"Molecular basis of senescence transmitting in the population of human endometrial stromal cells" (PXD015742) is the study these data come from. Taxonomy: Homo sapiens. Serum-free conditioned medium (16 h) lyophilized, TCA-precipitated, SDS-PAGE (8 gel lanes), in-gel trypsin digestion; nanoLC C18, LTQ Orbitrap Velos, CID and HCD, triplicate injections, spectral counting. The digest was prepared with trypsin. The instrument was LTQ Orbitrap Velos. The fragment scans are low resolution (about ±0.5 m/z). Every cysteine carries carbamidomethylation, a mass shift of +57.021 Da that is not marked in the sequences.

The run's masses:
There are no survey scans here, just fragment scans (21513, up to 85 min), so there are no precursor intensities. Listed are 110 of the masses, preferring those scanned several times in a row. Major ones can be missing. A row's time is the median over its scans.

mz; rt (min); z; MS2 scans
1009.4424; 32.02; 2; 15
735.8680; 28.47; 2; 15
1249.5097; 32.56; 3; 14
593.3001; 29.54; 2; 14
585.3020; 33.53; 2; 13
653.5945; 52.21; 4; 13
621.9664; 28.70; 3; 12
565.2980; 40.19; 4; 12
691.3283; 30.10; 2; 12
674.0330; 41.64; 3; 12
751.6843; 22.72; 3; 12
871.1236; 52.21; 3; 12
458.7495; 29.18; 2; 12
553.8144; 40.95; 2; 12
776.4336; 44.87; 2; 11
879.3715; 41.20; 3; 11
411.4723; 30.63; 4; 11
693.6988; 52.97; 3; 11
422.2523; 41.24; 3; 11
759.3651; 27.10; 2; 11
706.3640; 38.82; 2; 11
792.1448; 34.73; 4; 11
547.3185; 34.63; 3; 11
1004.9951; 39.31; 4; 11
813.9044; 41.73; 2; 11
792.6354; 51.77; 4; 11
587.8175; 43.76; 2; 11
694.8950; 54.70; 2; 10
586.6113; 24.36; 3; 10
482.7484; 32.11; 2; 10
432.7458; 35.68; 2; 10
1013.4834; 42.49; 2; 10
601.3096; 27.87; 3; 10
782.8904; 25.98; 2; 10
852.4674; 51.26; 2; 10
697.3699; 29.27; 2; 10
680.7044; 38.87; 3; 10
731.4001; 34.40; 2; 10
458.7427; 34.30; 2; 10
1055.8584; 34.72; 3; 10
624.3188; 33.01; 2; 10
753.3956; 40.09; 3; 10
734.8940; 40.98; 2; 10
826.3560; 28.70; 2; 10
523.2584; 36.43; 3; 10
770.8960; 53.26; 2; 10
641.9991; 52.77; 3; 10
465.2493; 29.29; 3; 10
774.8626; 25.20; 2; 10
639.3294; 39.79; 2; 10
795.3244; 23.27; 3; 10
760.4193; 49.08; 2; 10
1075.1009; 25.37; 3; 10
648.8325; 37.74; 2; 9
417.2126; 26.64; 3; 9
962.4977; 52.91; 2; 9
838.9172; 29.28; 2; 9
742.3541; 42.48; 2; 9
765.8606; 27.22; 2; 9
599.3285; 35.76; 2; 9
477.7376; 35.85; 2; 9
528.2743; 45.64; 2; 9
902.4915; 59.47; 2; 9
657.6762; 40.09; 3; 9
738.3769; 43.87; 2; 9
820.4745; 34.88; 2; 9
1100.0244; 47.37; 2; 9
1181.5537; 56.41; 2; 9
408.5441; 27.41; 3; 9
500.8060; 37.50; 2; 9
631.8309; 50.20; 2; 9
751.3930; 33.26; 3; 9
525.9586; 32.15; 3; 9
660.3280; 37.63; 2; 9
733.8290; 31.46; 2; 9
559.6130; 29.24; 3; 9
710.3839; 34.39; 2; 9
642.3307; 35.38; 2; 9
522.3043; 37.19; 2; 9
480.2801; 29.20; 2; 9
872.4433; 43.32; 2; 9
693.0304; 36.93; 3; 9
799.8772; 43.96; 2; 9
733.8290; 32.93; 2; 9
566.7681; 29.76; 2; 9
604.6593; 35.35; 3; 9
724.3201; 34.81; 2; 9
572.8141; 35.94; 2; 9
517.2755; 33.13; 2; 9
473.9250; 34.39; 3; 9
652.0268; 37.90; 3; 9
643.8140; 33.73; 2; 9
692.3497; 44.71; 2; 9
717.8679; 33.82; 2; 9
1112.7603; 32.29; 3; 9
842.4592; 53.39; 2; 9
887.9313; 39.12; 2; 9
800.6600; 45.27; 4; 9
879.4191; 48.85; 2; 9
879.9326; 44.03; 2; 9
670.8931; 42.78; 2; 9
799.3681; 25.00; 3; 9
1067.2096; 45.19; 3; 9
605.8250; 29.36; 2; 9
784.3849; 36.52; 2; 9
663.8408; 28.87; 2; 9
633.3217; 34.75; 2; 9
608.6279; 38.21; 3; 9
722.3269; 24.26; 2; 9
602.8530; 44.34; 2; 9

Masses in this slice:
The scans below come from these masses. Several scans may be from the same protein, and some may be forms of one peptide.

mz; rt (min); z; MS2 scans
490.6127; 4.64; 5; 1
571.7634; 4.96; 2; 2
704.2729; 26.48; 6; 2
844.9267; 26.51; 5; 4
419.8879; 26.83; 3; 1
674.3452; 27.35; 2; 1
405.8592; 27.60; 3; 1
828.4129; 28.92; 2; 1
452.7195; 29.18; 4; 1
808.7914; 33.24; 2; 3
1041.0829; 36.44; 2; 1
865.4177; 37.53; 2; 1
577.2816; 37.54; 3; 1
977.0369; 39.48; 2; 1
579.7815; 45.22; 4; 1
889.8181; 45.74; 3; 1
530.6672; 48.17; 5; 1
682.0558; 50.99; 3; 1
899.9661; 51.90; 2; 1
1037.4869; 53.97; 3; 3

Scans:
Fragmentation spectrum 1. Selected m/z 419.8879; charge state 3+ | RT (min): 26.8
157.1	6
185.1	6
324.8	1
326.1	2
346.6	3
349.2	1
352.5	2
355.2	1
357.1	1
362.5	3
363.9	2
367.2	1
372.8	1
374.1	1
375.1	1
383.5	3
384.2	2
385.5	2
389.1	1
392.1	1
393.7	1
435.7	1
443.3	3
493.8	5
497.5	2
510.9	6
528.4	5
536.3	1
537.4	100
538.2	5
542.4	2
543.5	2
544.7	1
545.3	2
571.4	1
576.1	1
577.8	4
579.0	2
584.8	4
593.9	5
Fragment ions: 443.3: y8²⁺ | 493.8: y9²⁺ +T | 537.4: y10²⁺ +S | 593.9: y11²⁺ +L | 185.1: b2 +AL | 157.1: a2
Call: ALSTGEKGFGYK (strong, 90%); or AIQCELSALPR (very weak, 5%)
The evidence is split between these peptides.

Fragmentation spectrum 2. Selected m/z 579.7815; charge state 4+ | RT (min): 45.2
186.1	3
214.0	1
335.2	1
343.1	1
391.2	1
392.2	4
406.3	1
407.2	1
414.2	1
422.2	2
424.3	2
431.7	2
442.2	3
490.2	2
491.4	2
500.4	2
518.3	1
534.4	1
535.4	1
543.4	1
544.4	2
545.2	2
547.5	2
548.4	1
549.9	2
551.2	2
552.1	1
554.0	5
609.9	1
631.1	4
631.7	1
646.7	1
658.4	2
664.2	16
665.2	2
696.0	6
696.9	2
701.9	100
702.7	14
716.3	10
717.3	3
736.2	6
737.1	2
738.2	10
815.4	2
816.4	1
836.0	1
Fragment ions: 664.2: b13²⁺
Call: LEGAIAEAEQQGEAALNDAKCK (weak, 50%)

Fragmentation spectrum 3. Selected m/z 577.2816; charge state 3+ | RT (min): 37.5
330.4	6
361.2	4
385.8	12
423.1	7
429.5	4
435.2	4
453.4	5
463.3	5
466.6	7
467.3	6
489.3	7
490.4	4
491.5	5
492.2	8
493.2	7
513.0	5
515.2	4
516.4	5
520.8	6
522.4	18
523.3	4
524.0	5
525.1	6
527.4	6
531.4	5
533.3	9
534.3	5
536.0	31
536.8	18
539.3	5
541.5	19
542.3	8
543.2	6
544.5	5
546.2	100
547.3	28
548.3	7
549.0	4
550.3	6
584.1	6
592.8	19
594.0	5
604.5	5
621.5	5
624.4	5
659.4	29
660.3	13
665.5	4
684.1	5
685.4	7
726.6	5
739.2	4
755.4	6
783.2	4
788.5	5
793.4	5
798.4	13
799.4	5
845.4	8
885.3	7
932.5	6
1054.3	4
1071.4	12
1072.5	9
Fragment ions: 489.3: y4 | 546.2: y5 +G | 659.4: y6 +L | 788.5: y7 +E | 845.4: y8 +G | 932.5: y9 +S | 685.4: b5 | 798.4: b6 +L | 885.3: b7 +S | 1071.4: b9 +GE | 536.0: b9²⁺ | 592.8: b10²⁺ +L | 385.8: y7-H2O²⁺ | 547.3: y5 M+1 | 660.3: y6 M+1 | 799.4: b6 M+1 | 1072.5: b9 M+1
Call: YDKDYLSGELGDNLK (very strong, 99%)

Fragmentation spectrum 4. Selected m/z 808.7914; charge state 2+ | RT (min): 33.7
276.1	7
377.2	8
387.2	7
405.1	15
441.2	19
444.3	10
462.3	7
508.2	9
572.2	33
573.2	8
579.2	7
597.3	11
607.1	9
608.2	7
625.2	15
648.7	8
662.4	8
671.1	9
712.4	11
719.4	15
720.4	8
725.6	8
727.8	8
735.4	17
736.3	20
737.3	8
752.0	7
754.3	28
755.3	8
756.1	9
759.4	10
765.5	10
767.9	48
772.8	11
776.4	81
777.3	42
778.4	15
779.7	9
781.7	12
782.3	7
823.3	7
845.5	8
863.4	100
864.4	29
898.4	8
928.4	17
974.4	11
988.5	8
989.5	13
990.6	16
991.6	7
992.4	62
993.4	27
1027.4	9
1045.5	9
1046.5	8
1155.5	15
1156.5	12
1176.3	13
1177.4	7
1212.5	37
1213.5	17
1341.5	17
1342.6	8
Fragment ions: 441.2: y3 +M(+15.99)M(+15.99)K | 572.2: y4 +M | 719.4: y5 +F | 776.4: y6 +G | 863.4: y7 +S | 992.4: y8 +E | 1155.5: y9 +Y | 1212.5: y10 +G | 1341.5: y11 +E | 276.1: b2 +CD | 405.1: b3 +E | 462.3: b4 +G | 625.2: b5 +Y | 754.3: b6 +E | 898.4: b8 +SG | 1045.5: b9 +F | 1176.3: b10 +M | 974.4: y8-H2O | 387.2: b3-H2O | 444.3: b4-H2O | 736.3: b6-H2O | 823.3: b7-H2O | 1027.4: b9-H2O | 377.2: a3 | 597.3: a5 | 607.1: y10²⁺ or b5-H2O | 573.2: y4 M+1 | 720.4: y5 M+1 | 737.3: b6-H2O M+1 | 755.3: b6 M+1 | 777.3: y6 M+1 | 864.4: y7 M+1 | 993.4: y8 M+1 | 1156.5: y9 M+1 | 1177.4: b10 M+1 | 1213.5: y10 M+1 | 1342.6: y11 M+1
Call: CDEGYESGFMM(+15.99)M(+15.99)K (strong, 95%)

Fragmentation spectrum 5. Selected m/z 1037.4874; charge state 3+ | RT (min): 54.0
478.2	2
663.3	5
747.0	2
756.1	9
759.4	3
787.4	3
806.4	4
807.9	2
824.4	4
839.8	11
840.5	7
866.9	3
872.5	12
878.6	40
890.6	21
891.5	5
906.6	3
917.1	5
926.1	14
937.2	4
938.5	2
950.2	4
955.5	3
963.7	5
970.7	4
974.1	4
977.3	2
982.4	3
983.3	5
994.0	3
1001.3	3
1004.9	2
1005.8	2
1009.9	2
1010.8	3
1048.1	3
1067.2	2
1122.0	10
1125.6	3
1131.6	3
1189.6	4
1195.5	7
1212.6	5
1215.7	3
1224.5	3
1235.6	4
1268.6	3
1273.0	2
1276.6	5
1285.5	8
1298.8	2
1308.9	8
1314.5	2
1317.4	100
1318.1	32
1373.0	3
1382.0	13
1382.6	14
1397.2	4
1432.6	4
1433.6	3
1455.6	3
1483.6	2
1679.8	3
Fragment ions: 663.3: y5 | 906.6: y8 +TAA | 1189.6: y10 +PW | 1276.6: y11 +S | 756.1: y13²⁺ +PH | 839.8: y15²⁺ +PA | 890.6: y16²⁺ +T | 926.1: y17²⁺ +A | 982.4: y18²⁺ +I | 1048.1: y19²⁺ +M | 1122.0: y20²⁺ +M(+15.99) | 1268.6: y22²⁺ +FF | 1317.4: y23²⁺ +P | 878.6: y23³⁺ | 1382.0: y24²⁺ +E | 478.2: b4 | 1432.6: b12 | 1009.9: b18²⁺ | 1224.5: b22²⁺ | 1273.0: b23²⁺ +P | 787.4: y7-H2O | 1308.9: y23-NH3²⁺ | 872.5: y23-H2O³⁺ | 1679.8: b15-H2O | 1433.6: b12 M+1
Call: SNFEPFFM(+15.99)MIATPAPHSPWTAAPQYQK (moderate, 80%); or SNFEPFFMM(+15.99)IATPAPHSPWTAAPQYQK (very weak, 20%)
Localization is not certain.

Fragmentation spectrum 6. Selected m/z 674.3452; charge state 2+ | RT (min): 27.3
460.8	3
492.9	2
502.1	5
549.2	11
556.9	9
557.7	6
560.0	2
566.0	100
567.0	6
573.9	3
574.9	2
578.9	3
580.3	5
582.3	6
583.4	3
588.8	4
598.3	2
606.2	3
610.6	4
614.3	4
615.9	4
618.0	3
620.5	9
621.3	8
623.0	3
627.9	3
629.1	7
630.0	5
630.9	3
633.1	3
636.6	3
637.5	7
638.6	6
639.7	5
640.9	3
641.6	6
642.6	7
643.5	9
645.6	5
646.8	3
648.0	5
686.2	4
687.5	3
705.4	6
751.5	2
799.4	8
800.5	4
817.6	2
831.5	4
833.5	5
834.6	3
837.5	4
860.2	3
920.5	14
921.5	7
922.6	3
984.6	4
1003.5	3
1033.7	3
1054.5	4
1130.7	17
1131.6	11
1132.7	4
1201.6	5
Fragment ions: 549.2: y5 | 705.4: y6 +R | 833.5: y7 +Q | 920.5: y8 +S | 1130.7: y10 +PL | 566.0: y10²⁺ | 799.4: b7 | 1054.5: b10 +PSA | 1201.6: b11 +F | 687.5: y6-H2O | 556.9: y10-H2O²⁺ | 800.5: b7 M+1 | 834.6: y7 M+1 | 921.5: y8 M+1 | 1131.6: y10 M+1
Call: GCPLSQRPSAFK (very strong, 99%)

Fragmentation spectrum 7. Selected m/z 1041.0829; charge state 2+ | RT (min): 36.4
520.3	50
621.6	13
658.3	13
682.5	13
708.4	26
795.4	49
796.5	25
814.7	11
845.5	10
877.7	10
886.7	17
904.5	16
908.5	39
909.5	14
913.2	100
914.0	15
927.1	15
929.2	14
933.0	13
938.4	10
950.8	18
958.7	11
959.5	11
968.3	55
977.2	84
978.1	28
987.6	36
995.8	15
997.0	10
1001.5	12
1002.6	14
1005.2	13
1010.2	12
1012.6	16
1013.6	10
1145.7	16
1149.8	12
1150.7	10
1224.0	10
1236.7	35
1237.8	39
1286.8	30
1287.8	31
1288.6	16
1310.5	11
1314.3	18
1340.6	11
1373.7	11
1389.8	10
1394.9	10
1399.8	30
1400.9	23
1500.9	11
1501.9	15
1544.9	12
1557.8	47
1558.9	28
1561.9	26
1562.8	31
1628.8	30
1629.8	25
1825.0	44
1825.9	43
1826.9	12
Fragment ions: 520.3: y4 | 708.4: y6 +ST | 795.4: y7 +S | 908.5: y8 +I | 1149.8: y10 +LQ | 1236.7: y11 +S | 1399.8: y12 +Y | 1500.9: y13 +T | 1557.8: y14 +G | 1628.8: y15 +A | 1825.0: y17 +PV | 913.2: y17²⁺ | 977.2: y18²⁺ +K | 682.5: b7 | 845.5: b8 +Y | 1286.8: b12 | 1373.7: b13 +S | 1561.9: b15 +ST | 886.7: b17²⁺ +PL | 1544.9: b15-NH3 | 1145.7: a11 | 968.3: b18²⁺ or y18-H2O²⁺ | 796.5: y7 M+1 | 909.5: y8 M+1 | 1150.7: y10 M+1 | 1287.8: b12 M+1 | 1400.9: y12 M+1 | 1558.9: y14 M+1 | 1562.8: b15 M+1 | 1629.8: y15 M+1 | 1825.9: y17 M+1
Call: KKPVAGTYSLQISSTPLYK (very strong, 99%)

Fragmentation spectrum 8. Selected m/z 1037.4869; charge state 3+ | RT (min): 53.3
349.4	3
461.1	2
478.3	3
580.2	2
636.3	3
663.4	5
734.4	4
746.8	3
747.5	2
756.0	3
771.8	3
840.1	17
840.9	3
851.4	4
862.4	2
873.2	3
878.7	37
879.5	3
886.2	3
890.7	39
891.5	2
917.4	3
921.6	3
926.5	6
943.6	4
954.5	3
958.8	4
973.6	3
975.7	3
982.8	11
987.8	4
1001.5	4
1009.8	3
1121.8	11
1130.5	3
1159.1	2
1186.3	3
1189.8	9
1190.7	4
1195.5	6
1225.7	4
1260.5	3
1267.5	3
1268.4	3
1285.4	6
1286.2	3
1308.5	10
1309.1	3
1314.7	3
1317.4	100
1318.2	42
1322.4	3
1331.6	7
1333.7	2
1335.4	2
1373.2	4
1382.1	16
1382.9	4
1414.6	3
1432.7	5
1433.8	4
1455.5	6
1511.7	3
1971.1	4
Fragment ions: 663.4: y5 | 734.4: y6 +A | 1189.8: y10 | 756.0: y13²⁺ +PHS | 840.1: y15²⁺ +PA | 890.7: y16²⁺ +T | 982.8: y18²⁺ +IA | 1121.8: y20²⁺ +M(+15.99)M | 1317.4: y23²⁺ +PFF | 878.7: y23³⁺ | 1382.1: y24²⁺ +E | 1455.5: y25²⁺ +F | 478.3: b4 | 1260.5: b10 | 1331.6: b11 +A | 1432.7: b12 +T | 973.6: y18-H2O²⁺ | 1308.5: y23-H2O²⁺ | 461.1: b4-NH3 | 851.4: b7-H2O | 1130.5: b9-NH3 | 1414.6: b12-H2O | 1511.7: b13-H2O | 1190.7: y10 M+1 | 1433.8: b12 M+1
Call: SNFEPFFM(+15.99)MIATPAPHSPWTAAPQYQK (weak, 50%); or SNFEPFFMM(+15.99)IATPAPHSPWTAAPQYQK (weak, 50%)
Localization is not certain.

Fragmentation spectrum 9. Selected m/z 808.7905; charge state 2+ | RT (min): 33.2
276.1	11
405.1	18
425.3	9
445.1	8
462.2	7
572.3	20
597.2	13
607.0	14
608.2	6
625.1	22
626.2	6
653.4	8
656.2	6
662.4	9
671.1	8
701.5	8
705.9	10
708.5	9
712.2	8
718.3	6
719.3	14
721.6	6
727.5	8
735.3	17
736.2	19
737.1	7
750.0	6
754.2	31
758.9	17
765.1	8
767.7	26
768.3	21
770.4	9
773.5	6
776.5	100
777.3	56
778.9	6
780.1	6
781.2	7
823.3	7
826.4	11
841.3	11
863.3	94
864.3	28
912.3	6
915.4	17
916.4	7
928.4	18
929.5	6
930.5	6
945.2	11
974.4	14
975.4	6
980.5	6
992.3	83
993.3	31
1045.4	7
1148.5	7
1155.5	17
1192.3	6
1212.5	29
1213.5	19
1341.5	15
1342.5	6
The same precursor as scan 4 and at about the same time. A modification may sit on another residue here, which would move the fragments between the two sites. The peaks in common include that scan's y4, y5, y6, y7, y8, y9, y10 and y11.
Fragment ions: 425.3: y3 +MM(+15.99)K | 572.3: y4 +M(+15.99) | 719.3: y5 +F | 776.5: y6 +G | 863.3: y7 +S | 992.3: y8 +E | 1155.5: y9 +Y | 1212.5: y10 +G | 1341.5: y11 +E | 276.1: b2 +CD | 405.1: b3 +E | 462.2: b4 +G | 625.1: b5 +Y | 754.2: b6 +E | 841.3: b7 +S | 1045.4: b9 +GF | 1192.3: b10 +M(+15.99) | 974.4: y8-H2O | 662.4: y11-H2O²⁺ | 736.2: b6-H2O | 823.3: b7-H2O | 597.2: a5 | 607.0: y10²⁺ or b5-H2O | 626.2: b5 M+1 | 737.1: b6-H2O M+1 | 864.3: y7 M+1 | 993.3: y8 M+1 | 1213.5: y10 M+1 | 1342.5: y11 M+1
Call: CDEGYESGFM(+15.99)MM(+15.99)K (weak, 60%); or CDEGYESGFM(+15.99)M(+15.99)MK (very weak, 35%)
Localization is not certain.

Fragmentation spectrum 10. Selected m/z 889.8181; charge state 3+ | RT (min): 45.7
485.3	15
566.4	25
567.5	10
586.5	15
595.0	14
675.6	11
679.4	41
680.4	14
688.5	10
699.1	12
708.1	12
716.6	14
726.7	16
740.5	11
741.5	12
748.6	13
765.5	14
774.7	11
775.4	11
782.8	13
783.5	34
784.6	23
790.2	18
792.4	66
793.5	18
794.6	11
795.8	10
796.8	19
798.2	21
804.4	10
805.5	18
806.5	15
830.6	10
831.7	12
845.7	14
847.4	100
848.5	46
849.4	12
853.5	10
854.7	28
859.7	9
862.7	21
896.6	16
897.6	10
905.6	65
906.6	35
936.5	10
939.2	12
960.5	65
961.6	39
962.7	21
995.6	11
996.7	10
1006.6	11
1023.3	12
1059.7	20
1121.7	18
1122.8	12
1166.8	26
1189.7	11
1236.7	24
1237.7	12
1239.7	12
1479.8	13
Fragment ions: 485.3: y4 | 586.5: y5 +T | 847.4: y8 +GGM(+15.99) | 960.5: y9 +L | 1059.7: y10 +V | 595.0: y11²⁺ +E | 716.6: y13²⁺ +QD | 566.4: b5 | 679.4: b6 +L | 792.4: b7 +L | 905.6: b8 +L | 1006.6: b9 +T | 1121.7: b10 +D | 1236.7: b11 +D | 1479.8: b13 +QD | 740.5: b13²⁺ | 854.7: b15²⁺ +EV | 567.5: b5 M+1 | 680.4: b6 M+1 | 793.5: b7 M+1 | 848.5: y8 M+1 | 906.6: b8 M+1 | 961.6: y9 M+1 | 1122.8: b10 M+1 | 1237.7: b11 M+1
Call: RPNVVLLLTDDQDEVLGGM(+15.99)TPLKK (very strong, 99%)

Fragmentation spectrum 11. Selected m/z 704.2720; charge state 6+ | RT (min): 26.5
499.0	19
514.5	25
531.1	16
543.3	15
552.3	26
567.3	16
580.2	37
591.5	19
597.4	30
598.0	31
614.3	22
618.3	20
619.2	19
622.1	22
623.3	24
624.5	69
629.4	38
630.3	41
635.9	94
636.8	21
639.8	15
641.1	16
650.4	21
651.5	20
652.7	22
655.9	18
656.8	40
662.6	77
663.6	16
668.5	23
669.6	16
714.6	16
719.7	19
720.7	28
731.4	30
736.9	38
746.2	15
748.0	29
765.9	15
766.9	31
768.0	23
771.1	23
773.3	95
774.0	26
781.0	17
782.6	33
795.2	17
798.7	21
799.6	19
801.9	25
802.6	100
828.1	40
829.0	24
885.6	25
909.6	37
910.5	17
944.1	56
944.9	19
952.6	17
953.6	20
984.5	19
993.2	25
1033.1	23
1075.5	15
Fragment ions: 531.1: y4 | 668.5: y5 +H | 773.3: y18³⁺ | 639.8: b10²⁺ | 748.0: b12²⁺ +TD | 909.6: b14²⁺ +CY | 1033.1: b16²⁺ +SC | 828.1: b13²⁺ or y12²⁺
Call: TLDHDRCDQHTDCYSCTANTNDCHWCNDHCVPR (strong, 90%)

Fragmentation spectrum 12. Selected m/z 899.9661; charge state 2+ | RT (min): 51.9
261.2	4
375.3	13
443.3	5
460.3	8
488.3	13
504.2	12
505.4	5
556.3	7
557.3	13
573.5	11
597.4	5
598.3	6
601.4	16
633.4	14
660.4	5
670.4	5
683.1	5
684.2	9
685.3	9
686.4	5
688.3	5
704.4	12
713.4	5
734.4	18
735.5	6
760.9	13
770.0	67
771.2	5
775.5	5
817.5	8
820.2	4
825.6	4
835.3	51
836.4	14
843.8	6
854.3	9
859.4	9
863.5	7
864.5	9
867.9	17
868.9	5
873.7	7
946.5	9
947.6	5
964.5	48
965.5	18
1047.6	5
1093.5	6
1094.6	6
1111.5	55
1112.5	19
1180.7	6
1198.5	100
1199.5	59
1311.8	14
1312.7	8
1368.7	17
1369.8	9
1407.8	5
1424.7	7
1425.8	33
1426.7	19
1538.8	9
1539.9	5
Fragment ions: 375.3: y3 +SLR | 504.2: y4 +E | 633.4: y5 +E | 734.4: y6 +T | 835.3: y7 +T | 964.5: y8 +E | 1111.5: y9 +F | 556.3: y9²⁺ | 1198.5: y10 +S | 1311.8: y11 +L | 1368.7: y12 +G | 1425.8: y13 +G | 713.4: y13²⁺ | 1538.8: y14 +I | 770.0: y14²⁺ | 261.2: b2 +LF | 488.3: b5 +IGG | 601.4: b6 +L | 688.3: b7 +S | 1424.7: b13 | 1093.5: y9-H2O | 1180.7: y10-H2O | 704.4: y13-H2O²⁺ | 760.9: y14-H2O²⁺ | 670.4: b7-H2O | 946.5: b9-H2O | 1047.6: b10-H2O | 460.3: a5 | 573.5: a6 | 660.4: a7 | 505.4: y4 M+1 | 735.5: y6 M+1 | 836.4: y7 M+1 | 947.6: b9-H2O M+1 | 965.5: y8 M+1 | 1112.5: y9 M+1 | 1199.5: y10 M+1 | 1312.7: y11 M+1 | 1369.8: y12 M+1 | 1426.7: y13 M+1 | 1539.9: y14 M+1
Call: LFIGGLSFETTEESLR (very strong, 99%)

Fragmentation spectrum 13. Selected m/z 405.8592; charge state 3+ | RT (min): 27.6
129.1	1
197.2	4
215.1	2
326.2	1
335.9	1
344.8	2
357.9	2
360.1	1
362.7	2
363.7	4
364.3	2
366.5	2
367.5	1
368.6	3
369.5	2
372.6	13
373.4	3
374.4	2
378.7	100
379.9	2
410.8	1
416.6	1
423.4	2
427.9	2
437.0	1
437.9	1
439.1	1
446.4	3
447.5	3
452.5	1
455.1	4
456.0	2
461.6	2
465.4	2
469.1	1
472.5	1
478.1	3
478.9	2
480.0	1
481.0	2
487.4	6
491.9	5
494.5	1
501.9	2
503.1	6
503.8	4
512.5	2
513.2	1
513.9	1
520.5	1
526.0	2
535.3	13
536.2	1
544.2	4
Fragment ions: 487.4: y8²⁺ | 503.1: b4 | 364.3: b6²⁺ +HS | 535.3: b9²⁺ +IND
Call: EIEMHSINDK (strong, 95%)

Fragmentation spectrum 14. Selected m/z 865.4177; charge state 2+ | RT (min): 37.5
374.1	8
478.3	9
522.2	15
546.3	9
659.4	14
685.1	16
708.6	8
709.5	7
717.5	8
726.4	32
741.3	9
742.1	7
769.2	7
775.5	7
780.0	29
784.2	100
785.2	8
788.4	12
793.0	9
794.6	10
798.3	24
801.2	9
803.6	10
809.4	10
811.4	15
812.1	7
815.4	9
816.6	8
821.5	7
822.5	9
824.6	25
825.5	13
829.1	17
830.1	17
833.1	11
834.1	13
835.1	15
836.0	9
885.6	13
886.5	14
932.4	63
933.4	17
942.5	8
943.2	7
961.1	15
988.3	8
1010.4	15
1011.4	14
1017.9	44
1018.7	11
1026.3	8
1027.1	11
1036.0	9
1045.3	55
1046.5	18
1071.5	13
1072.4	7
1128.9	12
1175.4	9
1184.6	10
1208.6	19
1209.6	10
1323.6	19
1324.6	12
The same neutral mass as scan 3, at another charge and at about the same time. The peaks in common include that scan's b5, b6, b9, y5, y6, y7 and y9.
Fragment ions: 374.1: y3 +NLK | 546.3: y5 +GD | 659.4: y6 +L | 788.4: y7 +E | 932.4: y9 +SG | 1045.3: y10 +L | 1208.6: y11 +Y | 1323.6: y12 +D | 726.4: y13²⁺ +K | 784.2: y14²⁺ +D | 522.2: b4 | 685.1: b5 +Y | 798.3: b6 +L | 942.5: b8 +SG | 1071.5: b9 +E | 1184.6: b10 +L | 933.4: y9 M+1 | 1046.5: y10 M+1 | 1072.4: b9 M+1 | 1209.6: y11 M+1 | 1324.6: y12 M+1
Call: YDKDYLSGELGDNLK (very strong, 99%)

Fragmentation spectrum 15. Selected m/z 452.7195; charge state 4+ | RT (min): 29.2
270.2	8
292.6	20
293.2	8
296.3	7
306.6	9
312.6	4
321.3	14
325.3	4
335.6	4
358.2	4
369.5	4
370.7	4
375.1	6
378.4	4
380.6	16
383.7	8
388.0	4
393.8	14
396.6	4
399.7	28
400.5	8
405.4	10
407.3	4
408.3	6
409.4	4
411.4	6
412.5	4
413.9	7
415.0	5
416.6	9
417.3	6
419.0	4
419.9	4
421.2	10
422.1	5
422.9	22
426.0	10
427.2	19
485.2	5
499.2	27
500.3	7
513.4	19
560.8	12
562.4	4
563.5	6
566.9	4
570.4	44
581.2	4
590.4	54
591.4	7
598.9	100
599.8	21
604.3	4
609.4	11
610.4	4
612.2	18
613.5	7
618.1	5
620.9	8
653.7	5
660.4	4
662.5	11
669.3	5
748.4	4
Fragment ions: 485.2: y3 +YM(+15.99)R | 513.4: y8²⁺ | 570.4: y9²⁺ +N | 380.6: y9³⁺ | 598.9: y10²⁺ +G | 399.7: y10³⁺ | 499.2: b4 | 612.2: b5 +L | 306.6: b5²⁺ | 669.3: b6 +G | 662.5: b12²⁺ | 500.3: b4 M+1
Call: FHDVLGNERPSAYM(+15.99)R (very strong, 99%)

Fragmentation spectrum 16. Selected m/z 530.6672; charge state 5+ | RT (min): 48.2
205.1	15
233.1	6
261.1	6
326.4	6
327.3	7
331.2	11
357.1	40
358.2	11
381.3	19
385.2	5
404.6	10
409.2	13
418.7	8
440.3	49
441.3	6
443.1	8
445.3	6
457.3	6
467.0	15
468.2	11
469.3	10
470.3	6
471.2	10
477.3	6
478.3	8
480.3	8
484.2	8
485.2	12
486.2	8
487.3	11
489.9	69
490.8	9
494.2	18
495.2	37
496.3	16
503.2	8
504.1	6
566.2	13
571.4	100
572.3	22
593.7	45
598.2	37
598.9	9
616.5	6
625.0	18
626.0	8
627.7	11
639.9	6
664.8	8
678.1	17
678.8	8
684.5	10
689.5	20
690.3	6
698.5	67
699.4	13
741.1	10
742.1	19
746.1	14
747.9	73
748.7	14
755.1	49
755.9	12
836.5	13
Fragment ions: 409.2: y3 +PHR | 440.3: y7²⁺ | 489.9: y8²⁺ +V | 571.4: y9²⁺ +Y | 639.9: y15³⁺ | 261.1: b2 +FL | 625.0: b10²⁺ | 698.5: b11²⁺ +F | 755.1: b12²⁺ +L | 836.5: b13²⁺ +Y | 747.9: b18³⁺ | 689.5: b11-H2O²⁺ | 233.1: a2
Call: FLQTQDDRPFFLYVAFHDPHR (very strong, 99%)

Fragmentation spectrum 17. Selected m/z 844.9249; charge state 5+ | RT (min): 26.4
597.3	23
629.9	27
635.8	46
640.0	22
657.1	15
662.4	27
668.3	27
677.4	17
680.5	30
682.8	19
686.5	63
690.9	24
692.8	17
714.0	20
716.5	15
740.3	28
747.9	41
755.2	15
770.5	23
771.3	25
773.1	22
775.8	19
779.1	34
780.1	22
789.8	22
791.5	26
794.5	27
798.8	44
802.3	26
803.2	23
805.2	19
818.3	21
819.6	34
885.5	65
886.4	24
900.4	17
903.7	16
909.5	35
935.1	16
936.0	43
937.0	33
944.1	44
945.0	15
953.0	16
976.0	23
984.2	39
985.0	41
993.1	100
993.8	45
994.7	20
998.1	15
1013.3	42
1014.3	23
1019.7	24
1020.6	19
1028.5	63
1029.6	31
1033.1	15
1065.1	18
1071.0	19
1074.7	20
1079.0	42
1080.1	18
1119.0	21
The same neutral mass as scan 11, at another charge and at about the same time. Recurring here: scan 11's b10²⁺, b12²⁺, b14²⁺, b16²⁺ and y5.
Fragment ions: 668.3: y5 | 885.5: y13²⁺ | 936.0: y14²⁺ +T | 993.1: y15²⁺ +N | 1028.5: y16²⁺ +A | 1079.0: y17²⁺ +T | 1013.3: b8 | 640.0: b10²⁺ +QH | 747.9: b12²⁺ +TD | 909.5: b14²⁺ +CY | 953.0: b15²⁺ +S | 1033.1: b16²⁺ +C | 1119.0: b18²⁺ +TA | 1014.3: b8 M+1
Call: TLDHDRCDQHTDCYSCTANTNDCHWCNDHCVPR (strong, 90%)

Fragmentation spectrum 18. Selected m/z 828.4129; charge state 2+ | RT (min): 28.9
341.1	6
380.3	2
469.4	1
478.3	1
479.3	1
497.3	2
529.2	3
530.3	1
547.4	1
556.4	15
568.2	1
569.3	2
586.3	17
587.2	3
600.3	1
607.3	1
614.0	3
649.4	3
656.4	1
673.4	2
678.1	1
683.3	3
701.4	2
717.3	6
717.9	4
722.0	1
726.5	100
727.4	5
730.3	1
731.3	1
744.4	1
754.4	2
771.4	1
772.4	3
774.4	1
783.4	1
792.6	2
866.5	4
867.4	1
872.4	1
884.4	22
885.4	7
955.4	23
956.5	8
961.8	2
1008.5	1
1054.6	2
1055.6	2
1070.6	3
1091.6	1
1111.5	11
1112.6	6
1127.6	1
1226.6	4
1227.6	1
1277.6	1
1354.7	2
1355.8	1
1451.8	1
Fragment ions: 884.4: y8 | 772.4: b6 | 885.4: b7 +L | 1111.5: b9 +PE | 556.4: b9²⁺ | 1226.6: b10 +D | 614.0: b10²⁺ | 866.5: y8-H2O | 1227.6: b10 M+1
Call: EERENNLPEDILGK (strong, 90%)

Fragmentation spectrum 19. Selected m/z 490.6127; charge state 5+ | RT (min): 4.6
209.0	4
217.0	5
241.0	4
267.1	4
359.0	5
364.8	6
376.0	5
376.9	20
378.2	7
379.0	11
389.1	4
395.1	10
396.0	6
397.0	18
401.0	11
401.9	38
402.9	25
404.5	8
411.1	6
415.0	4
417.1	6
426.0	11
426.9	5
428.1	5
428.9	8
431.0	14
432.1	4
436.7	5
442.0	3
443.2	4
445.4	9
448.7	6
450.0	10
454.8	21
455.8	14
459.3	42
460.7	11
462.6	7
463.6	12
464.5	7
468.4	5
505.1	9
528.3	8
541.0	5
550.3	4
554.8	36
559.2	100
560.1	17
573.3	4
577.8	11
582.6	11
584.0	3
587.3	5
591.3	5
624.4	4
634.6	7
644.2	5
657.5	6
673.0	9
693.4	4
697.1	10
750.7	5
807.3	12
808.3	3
Fragment ions: 376.9: y7²⁺ | 577.8: y13²⁺ | 376.0: b4 | 693.4: b7 +PYG | 807.3: b9 +GG | 808.3: b9 M+1
Call: NM(+15.99)GGPYGGGNYGPGGSGGSGGYGGRSR (strong, 90%)

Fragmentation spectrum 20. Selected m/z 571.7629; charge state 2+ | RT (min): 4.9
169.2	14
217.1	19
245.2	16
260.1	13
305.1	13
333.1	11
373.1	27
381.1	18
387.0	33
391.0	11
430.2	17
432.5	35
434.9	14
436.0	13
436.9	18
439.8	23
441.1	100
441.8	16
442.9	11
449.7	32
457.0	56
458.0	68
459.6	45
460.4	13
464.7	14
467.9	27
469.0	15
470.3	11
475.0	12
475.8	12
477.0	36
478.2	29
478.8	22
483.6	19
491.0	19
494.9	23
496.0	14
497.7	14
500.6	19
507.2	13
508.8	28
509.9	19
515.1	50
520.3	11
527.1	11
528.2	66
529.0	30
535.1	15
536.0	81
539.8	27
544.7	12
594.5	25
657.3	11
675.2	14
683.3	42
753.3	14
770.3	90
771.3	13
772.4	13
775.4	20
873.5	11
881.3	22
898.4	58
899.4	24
Fragment ions: 381.1: y3 +M(+15.99)SK | 683.3: y6 +SQS | 770.3: y7 +S | 898.4: y8 +Q | 449.7: y8²⁺ | 515.1: y9²⁺ +M | 245.2: b2 +IM | 373.1: b3 +Q | 675.2: b6 +SSQ | 753.3: y7-NH3 | 657.3: b6-H2O | 217.1: a2 or y2-NH3 | 881.3: y8-NH3 or a8 | 771.3: y7 M+1 | 899.4: y8 M+1
Call: IMQSSQSM(+15.99)SK (very strong, 99%)

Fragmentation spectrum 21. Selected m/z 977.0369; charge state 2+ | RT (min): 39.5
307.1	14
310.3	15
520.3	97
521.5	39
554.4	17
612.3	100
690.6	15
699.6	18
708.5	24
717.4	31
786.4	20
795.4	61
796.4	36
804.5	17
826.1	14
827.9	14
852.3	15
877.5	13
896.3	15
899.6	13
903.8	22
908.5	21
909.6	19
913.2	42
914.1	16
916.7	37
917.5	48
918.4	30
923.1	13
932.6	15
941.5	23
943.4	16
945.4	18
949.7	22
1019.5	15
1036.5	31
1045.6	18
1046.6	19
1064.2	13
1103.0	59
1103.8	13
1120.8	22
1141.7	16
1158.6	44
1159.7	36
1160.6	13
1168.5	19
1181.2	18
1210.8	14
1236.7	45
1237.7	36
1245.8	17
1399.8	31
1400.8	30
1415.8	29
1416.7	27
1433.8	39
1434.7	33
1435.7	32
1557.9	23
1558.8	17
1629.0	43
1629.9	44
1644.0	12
Relative to scan 7, this peptide measures about 128.09 Da lighter. Recurring here: scan 7's y4, y7, y8, y11, y12, y14, y15 and y17²⁺. Shifted by that mass: that scan's b7 to 554.4 (b6 here), b8 to 717.4 (b7 here), b12 to 1158.6 (b11 here), b13 to 1245.8 (b12 here), b15 to 1433.8 (b14 here).
Fragment ions: 310.3: y2 +YK | 520.3: y4 +PL | 795.4: y7 +SST | 908.5: y8 +I | 1036.5: y9 +Q | 1236.7: y11 +SL | 1399.8: y12 +Y | 1557.9: y14 +GT | 1629.0: y15 +A | 913.2: y17²⁺ +PV | 554.4: b6 | 717.4: b7 +Y | 804.5: b8 +S | 917.5: b9 +L | 1045.6: b10 +Q | 1158.6: b11 +I | 1245.8: b12 +S | 1433.8: b14 +ST | 1644.0: b16 +PL | 1019.5: y9-NH3 | 307.1: b3-H2O | 786.4: b8-H2O | 1141.7: b11-NH3 | 1415.8: b14-H2O | 521.5: y4 M+1 | 796.4: y7 M+1 | 918.4: b9 M+1 | 1159.7: b11 M+1 | 1237.7: y11 M+1 | 1400.8: y12 M+1 | 1434.7: b14 M+1 | 1558.8: y14 M+1 | 1629.9: y15 M+1
Call: KPVAGTYSLQISSTPLYK (very strong, 99%)

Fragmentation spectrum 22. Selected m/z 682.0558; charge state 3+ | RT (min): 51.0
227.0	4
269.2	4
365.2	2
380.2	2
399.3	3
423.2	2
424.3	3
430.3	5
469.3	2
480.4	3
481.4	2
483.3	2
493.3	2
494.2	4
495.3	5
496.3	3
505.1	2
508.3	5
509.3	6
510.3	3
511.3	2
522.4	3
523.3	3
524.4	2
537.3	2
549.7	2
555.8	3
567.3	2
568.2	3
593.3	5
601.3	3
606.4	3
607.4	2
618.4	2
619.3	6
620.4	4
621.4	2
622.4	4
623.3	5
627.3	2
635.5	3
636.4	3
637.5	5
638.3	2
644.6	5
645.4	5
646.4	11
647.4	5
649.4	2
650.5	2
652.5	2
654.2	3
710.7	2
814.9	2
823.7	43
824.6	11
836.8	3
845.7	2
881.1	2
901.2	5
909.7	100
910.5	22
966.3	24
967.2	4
Fragment ions: 823.7: y14²⁺ | 909.7: y16²⁺ +GD | 966.3: y17²⁺ +L | 399.3: b4
Call: ILGDPEALRDLLNNHILK (strong, 90%); or LIQGPLQGKVVVCVSAGYR (very weak, 5%)
The evidence is split between these peptides.

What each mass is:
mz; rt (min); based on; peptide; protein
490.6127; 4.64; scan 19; NM(+15.99)GGPYGGGNYGPGGSGGSGGYGGRSR; HNRNPA2B1
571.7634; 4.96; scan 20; IMQSSQSM(+15.99)SK; ATRN
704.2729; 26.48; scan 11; TLDHDRCDQHTDCYSCTANTNDCHWCNDHCVPR; ATRN
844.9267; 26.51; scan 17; TLDHDRCDQHTDCYSCTANTNDCHWCNDHCVPR; ATRN
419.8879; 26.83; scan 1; ALSTGEKGFGYK; PPIA
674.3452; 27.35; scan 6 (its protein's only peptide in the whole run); GCPLSQRPSAFK; ADAMTS5 (rests on one peptide)
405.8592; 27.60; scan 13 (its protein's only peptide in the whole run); EIEMHSINDK; KDSR (rests on one peptide)
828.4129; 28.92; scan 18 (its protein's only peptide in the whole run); EERENNLPEDILGK; DLGAP1 (rests on one peptide)
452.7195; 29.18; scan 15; FHDVLGNERPSAYM(+15.99)R; GPNMB
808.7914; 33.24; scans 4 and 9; CDEGYESGFMM(+15.99)M(+15.99)K; FBN1
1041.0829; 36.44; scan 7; KKPVAGTYSLQISSTPLYK; FBN1
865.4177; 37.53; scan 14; YDKDYLSGELGDNLK; FBN1
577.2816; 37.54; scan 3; YDKDYLSGELGDNLK; FBN1
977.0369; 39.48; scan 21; KPVAGTYSLQISSTPLYK; FBN1
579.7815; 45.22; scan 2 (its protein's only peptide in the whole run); LEGAIAEAEQQGEAALNDAKCK (only a guess); KRT82 (or a close relative), a contaminant, if the peptide is right (rests on one peptide)
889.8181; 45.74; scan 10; RPNVVLLLTDDQDEVLGGM(+15.99)TPLKK; GNS
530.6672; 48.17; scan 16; FLQTQDDRPFFLYVAFHDPHR; SGSH
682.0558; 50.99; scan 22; ILGDPEALRDLLNNHILK; TGFBI
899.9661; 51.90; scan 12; LFIGGLSFETTEESLR; HNRNPA2B1
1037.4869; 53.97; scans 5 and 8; SNFEPFFM(+15.99)MIATPAPHSPWTAAPQYQK (site uncertain); GNS

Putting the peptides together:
- Scans 3, 4, 7, 9, 14 and 21: 4 peptides of Fibrillin-1 (FBN1, P35555). These scans cover residues 1097-1109, 2820-2838 and 2849-2863 of its 2871 residues.
- Scans 5, 8 and 10: 2 peptides of N-acetylglucosamine-6-sulfatase (GNS, P15586). These scans cover residues 46-69 and 220-246 of its 552 residues.
- Scans 11, 17 and 20: 2 peptides of Attractin (ATRN, O75882). These scans cover residues 698-730 and 841-850 of its 1429 residues.
- Scans 12 and 19: 2 peptides of Heterogeneous nuclear ribonucleoproteins A2/B1 (HNRNPA2B1, P22626). These scans cover residues 23-38 and 326-352 of its 353 residues.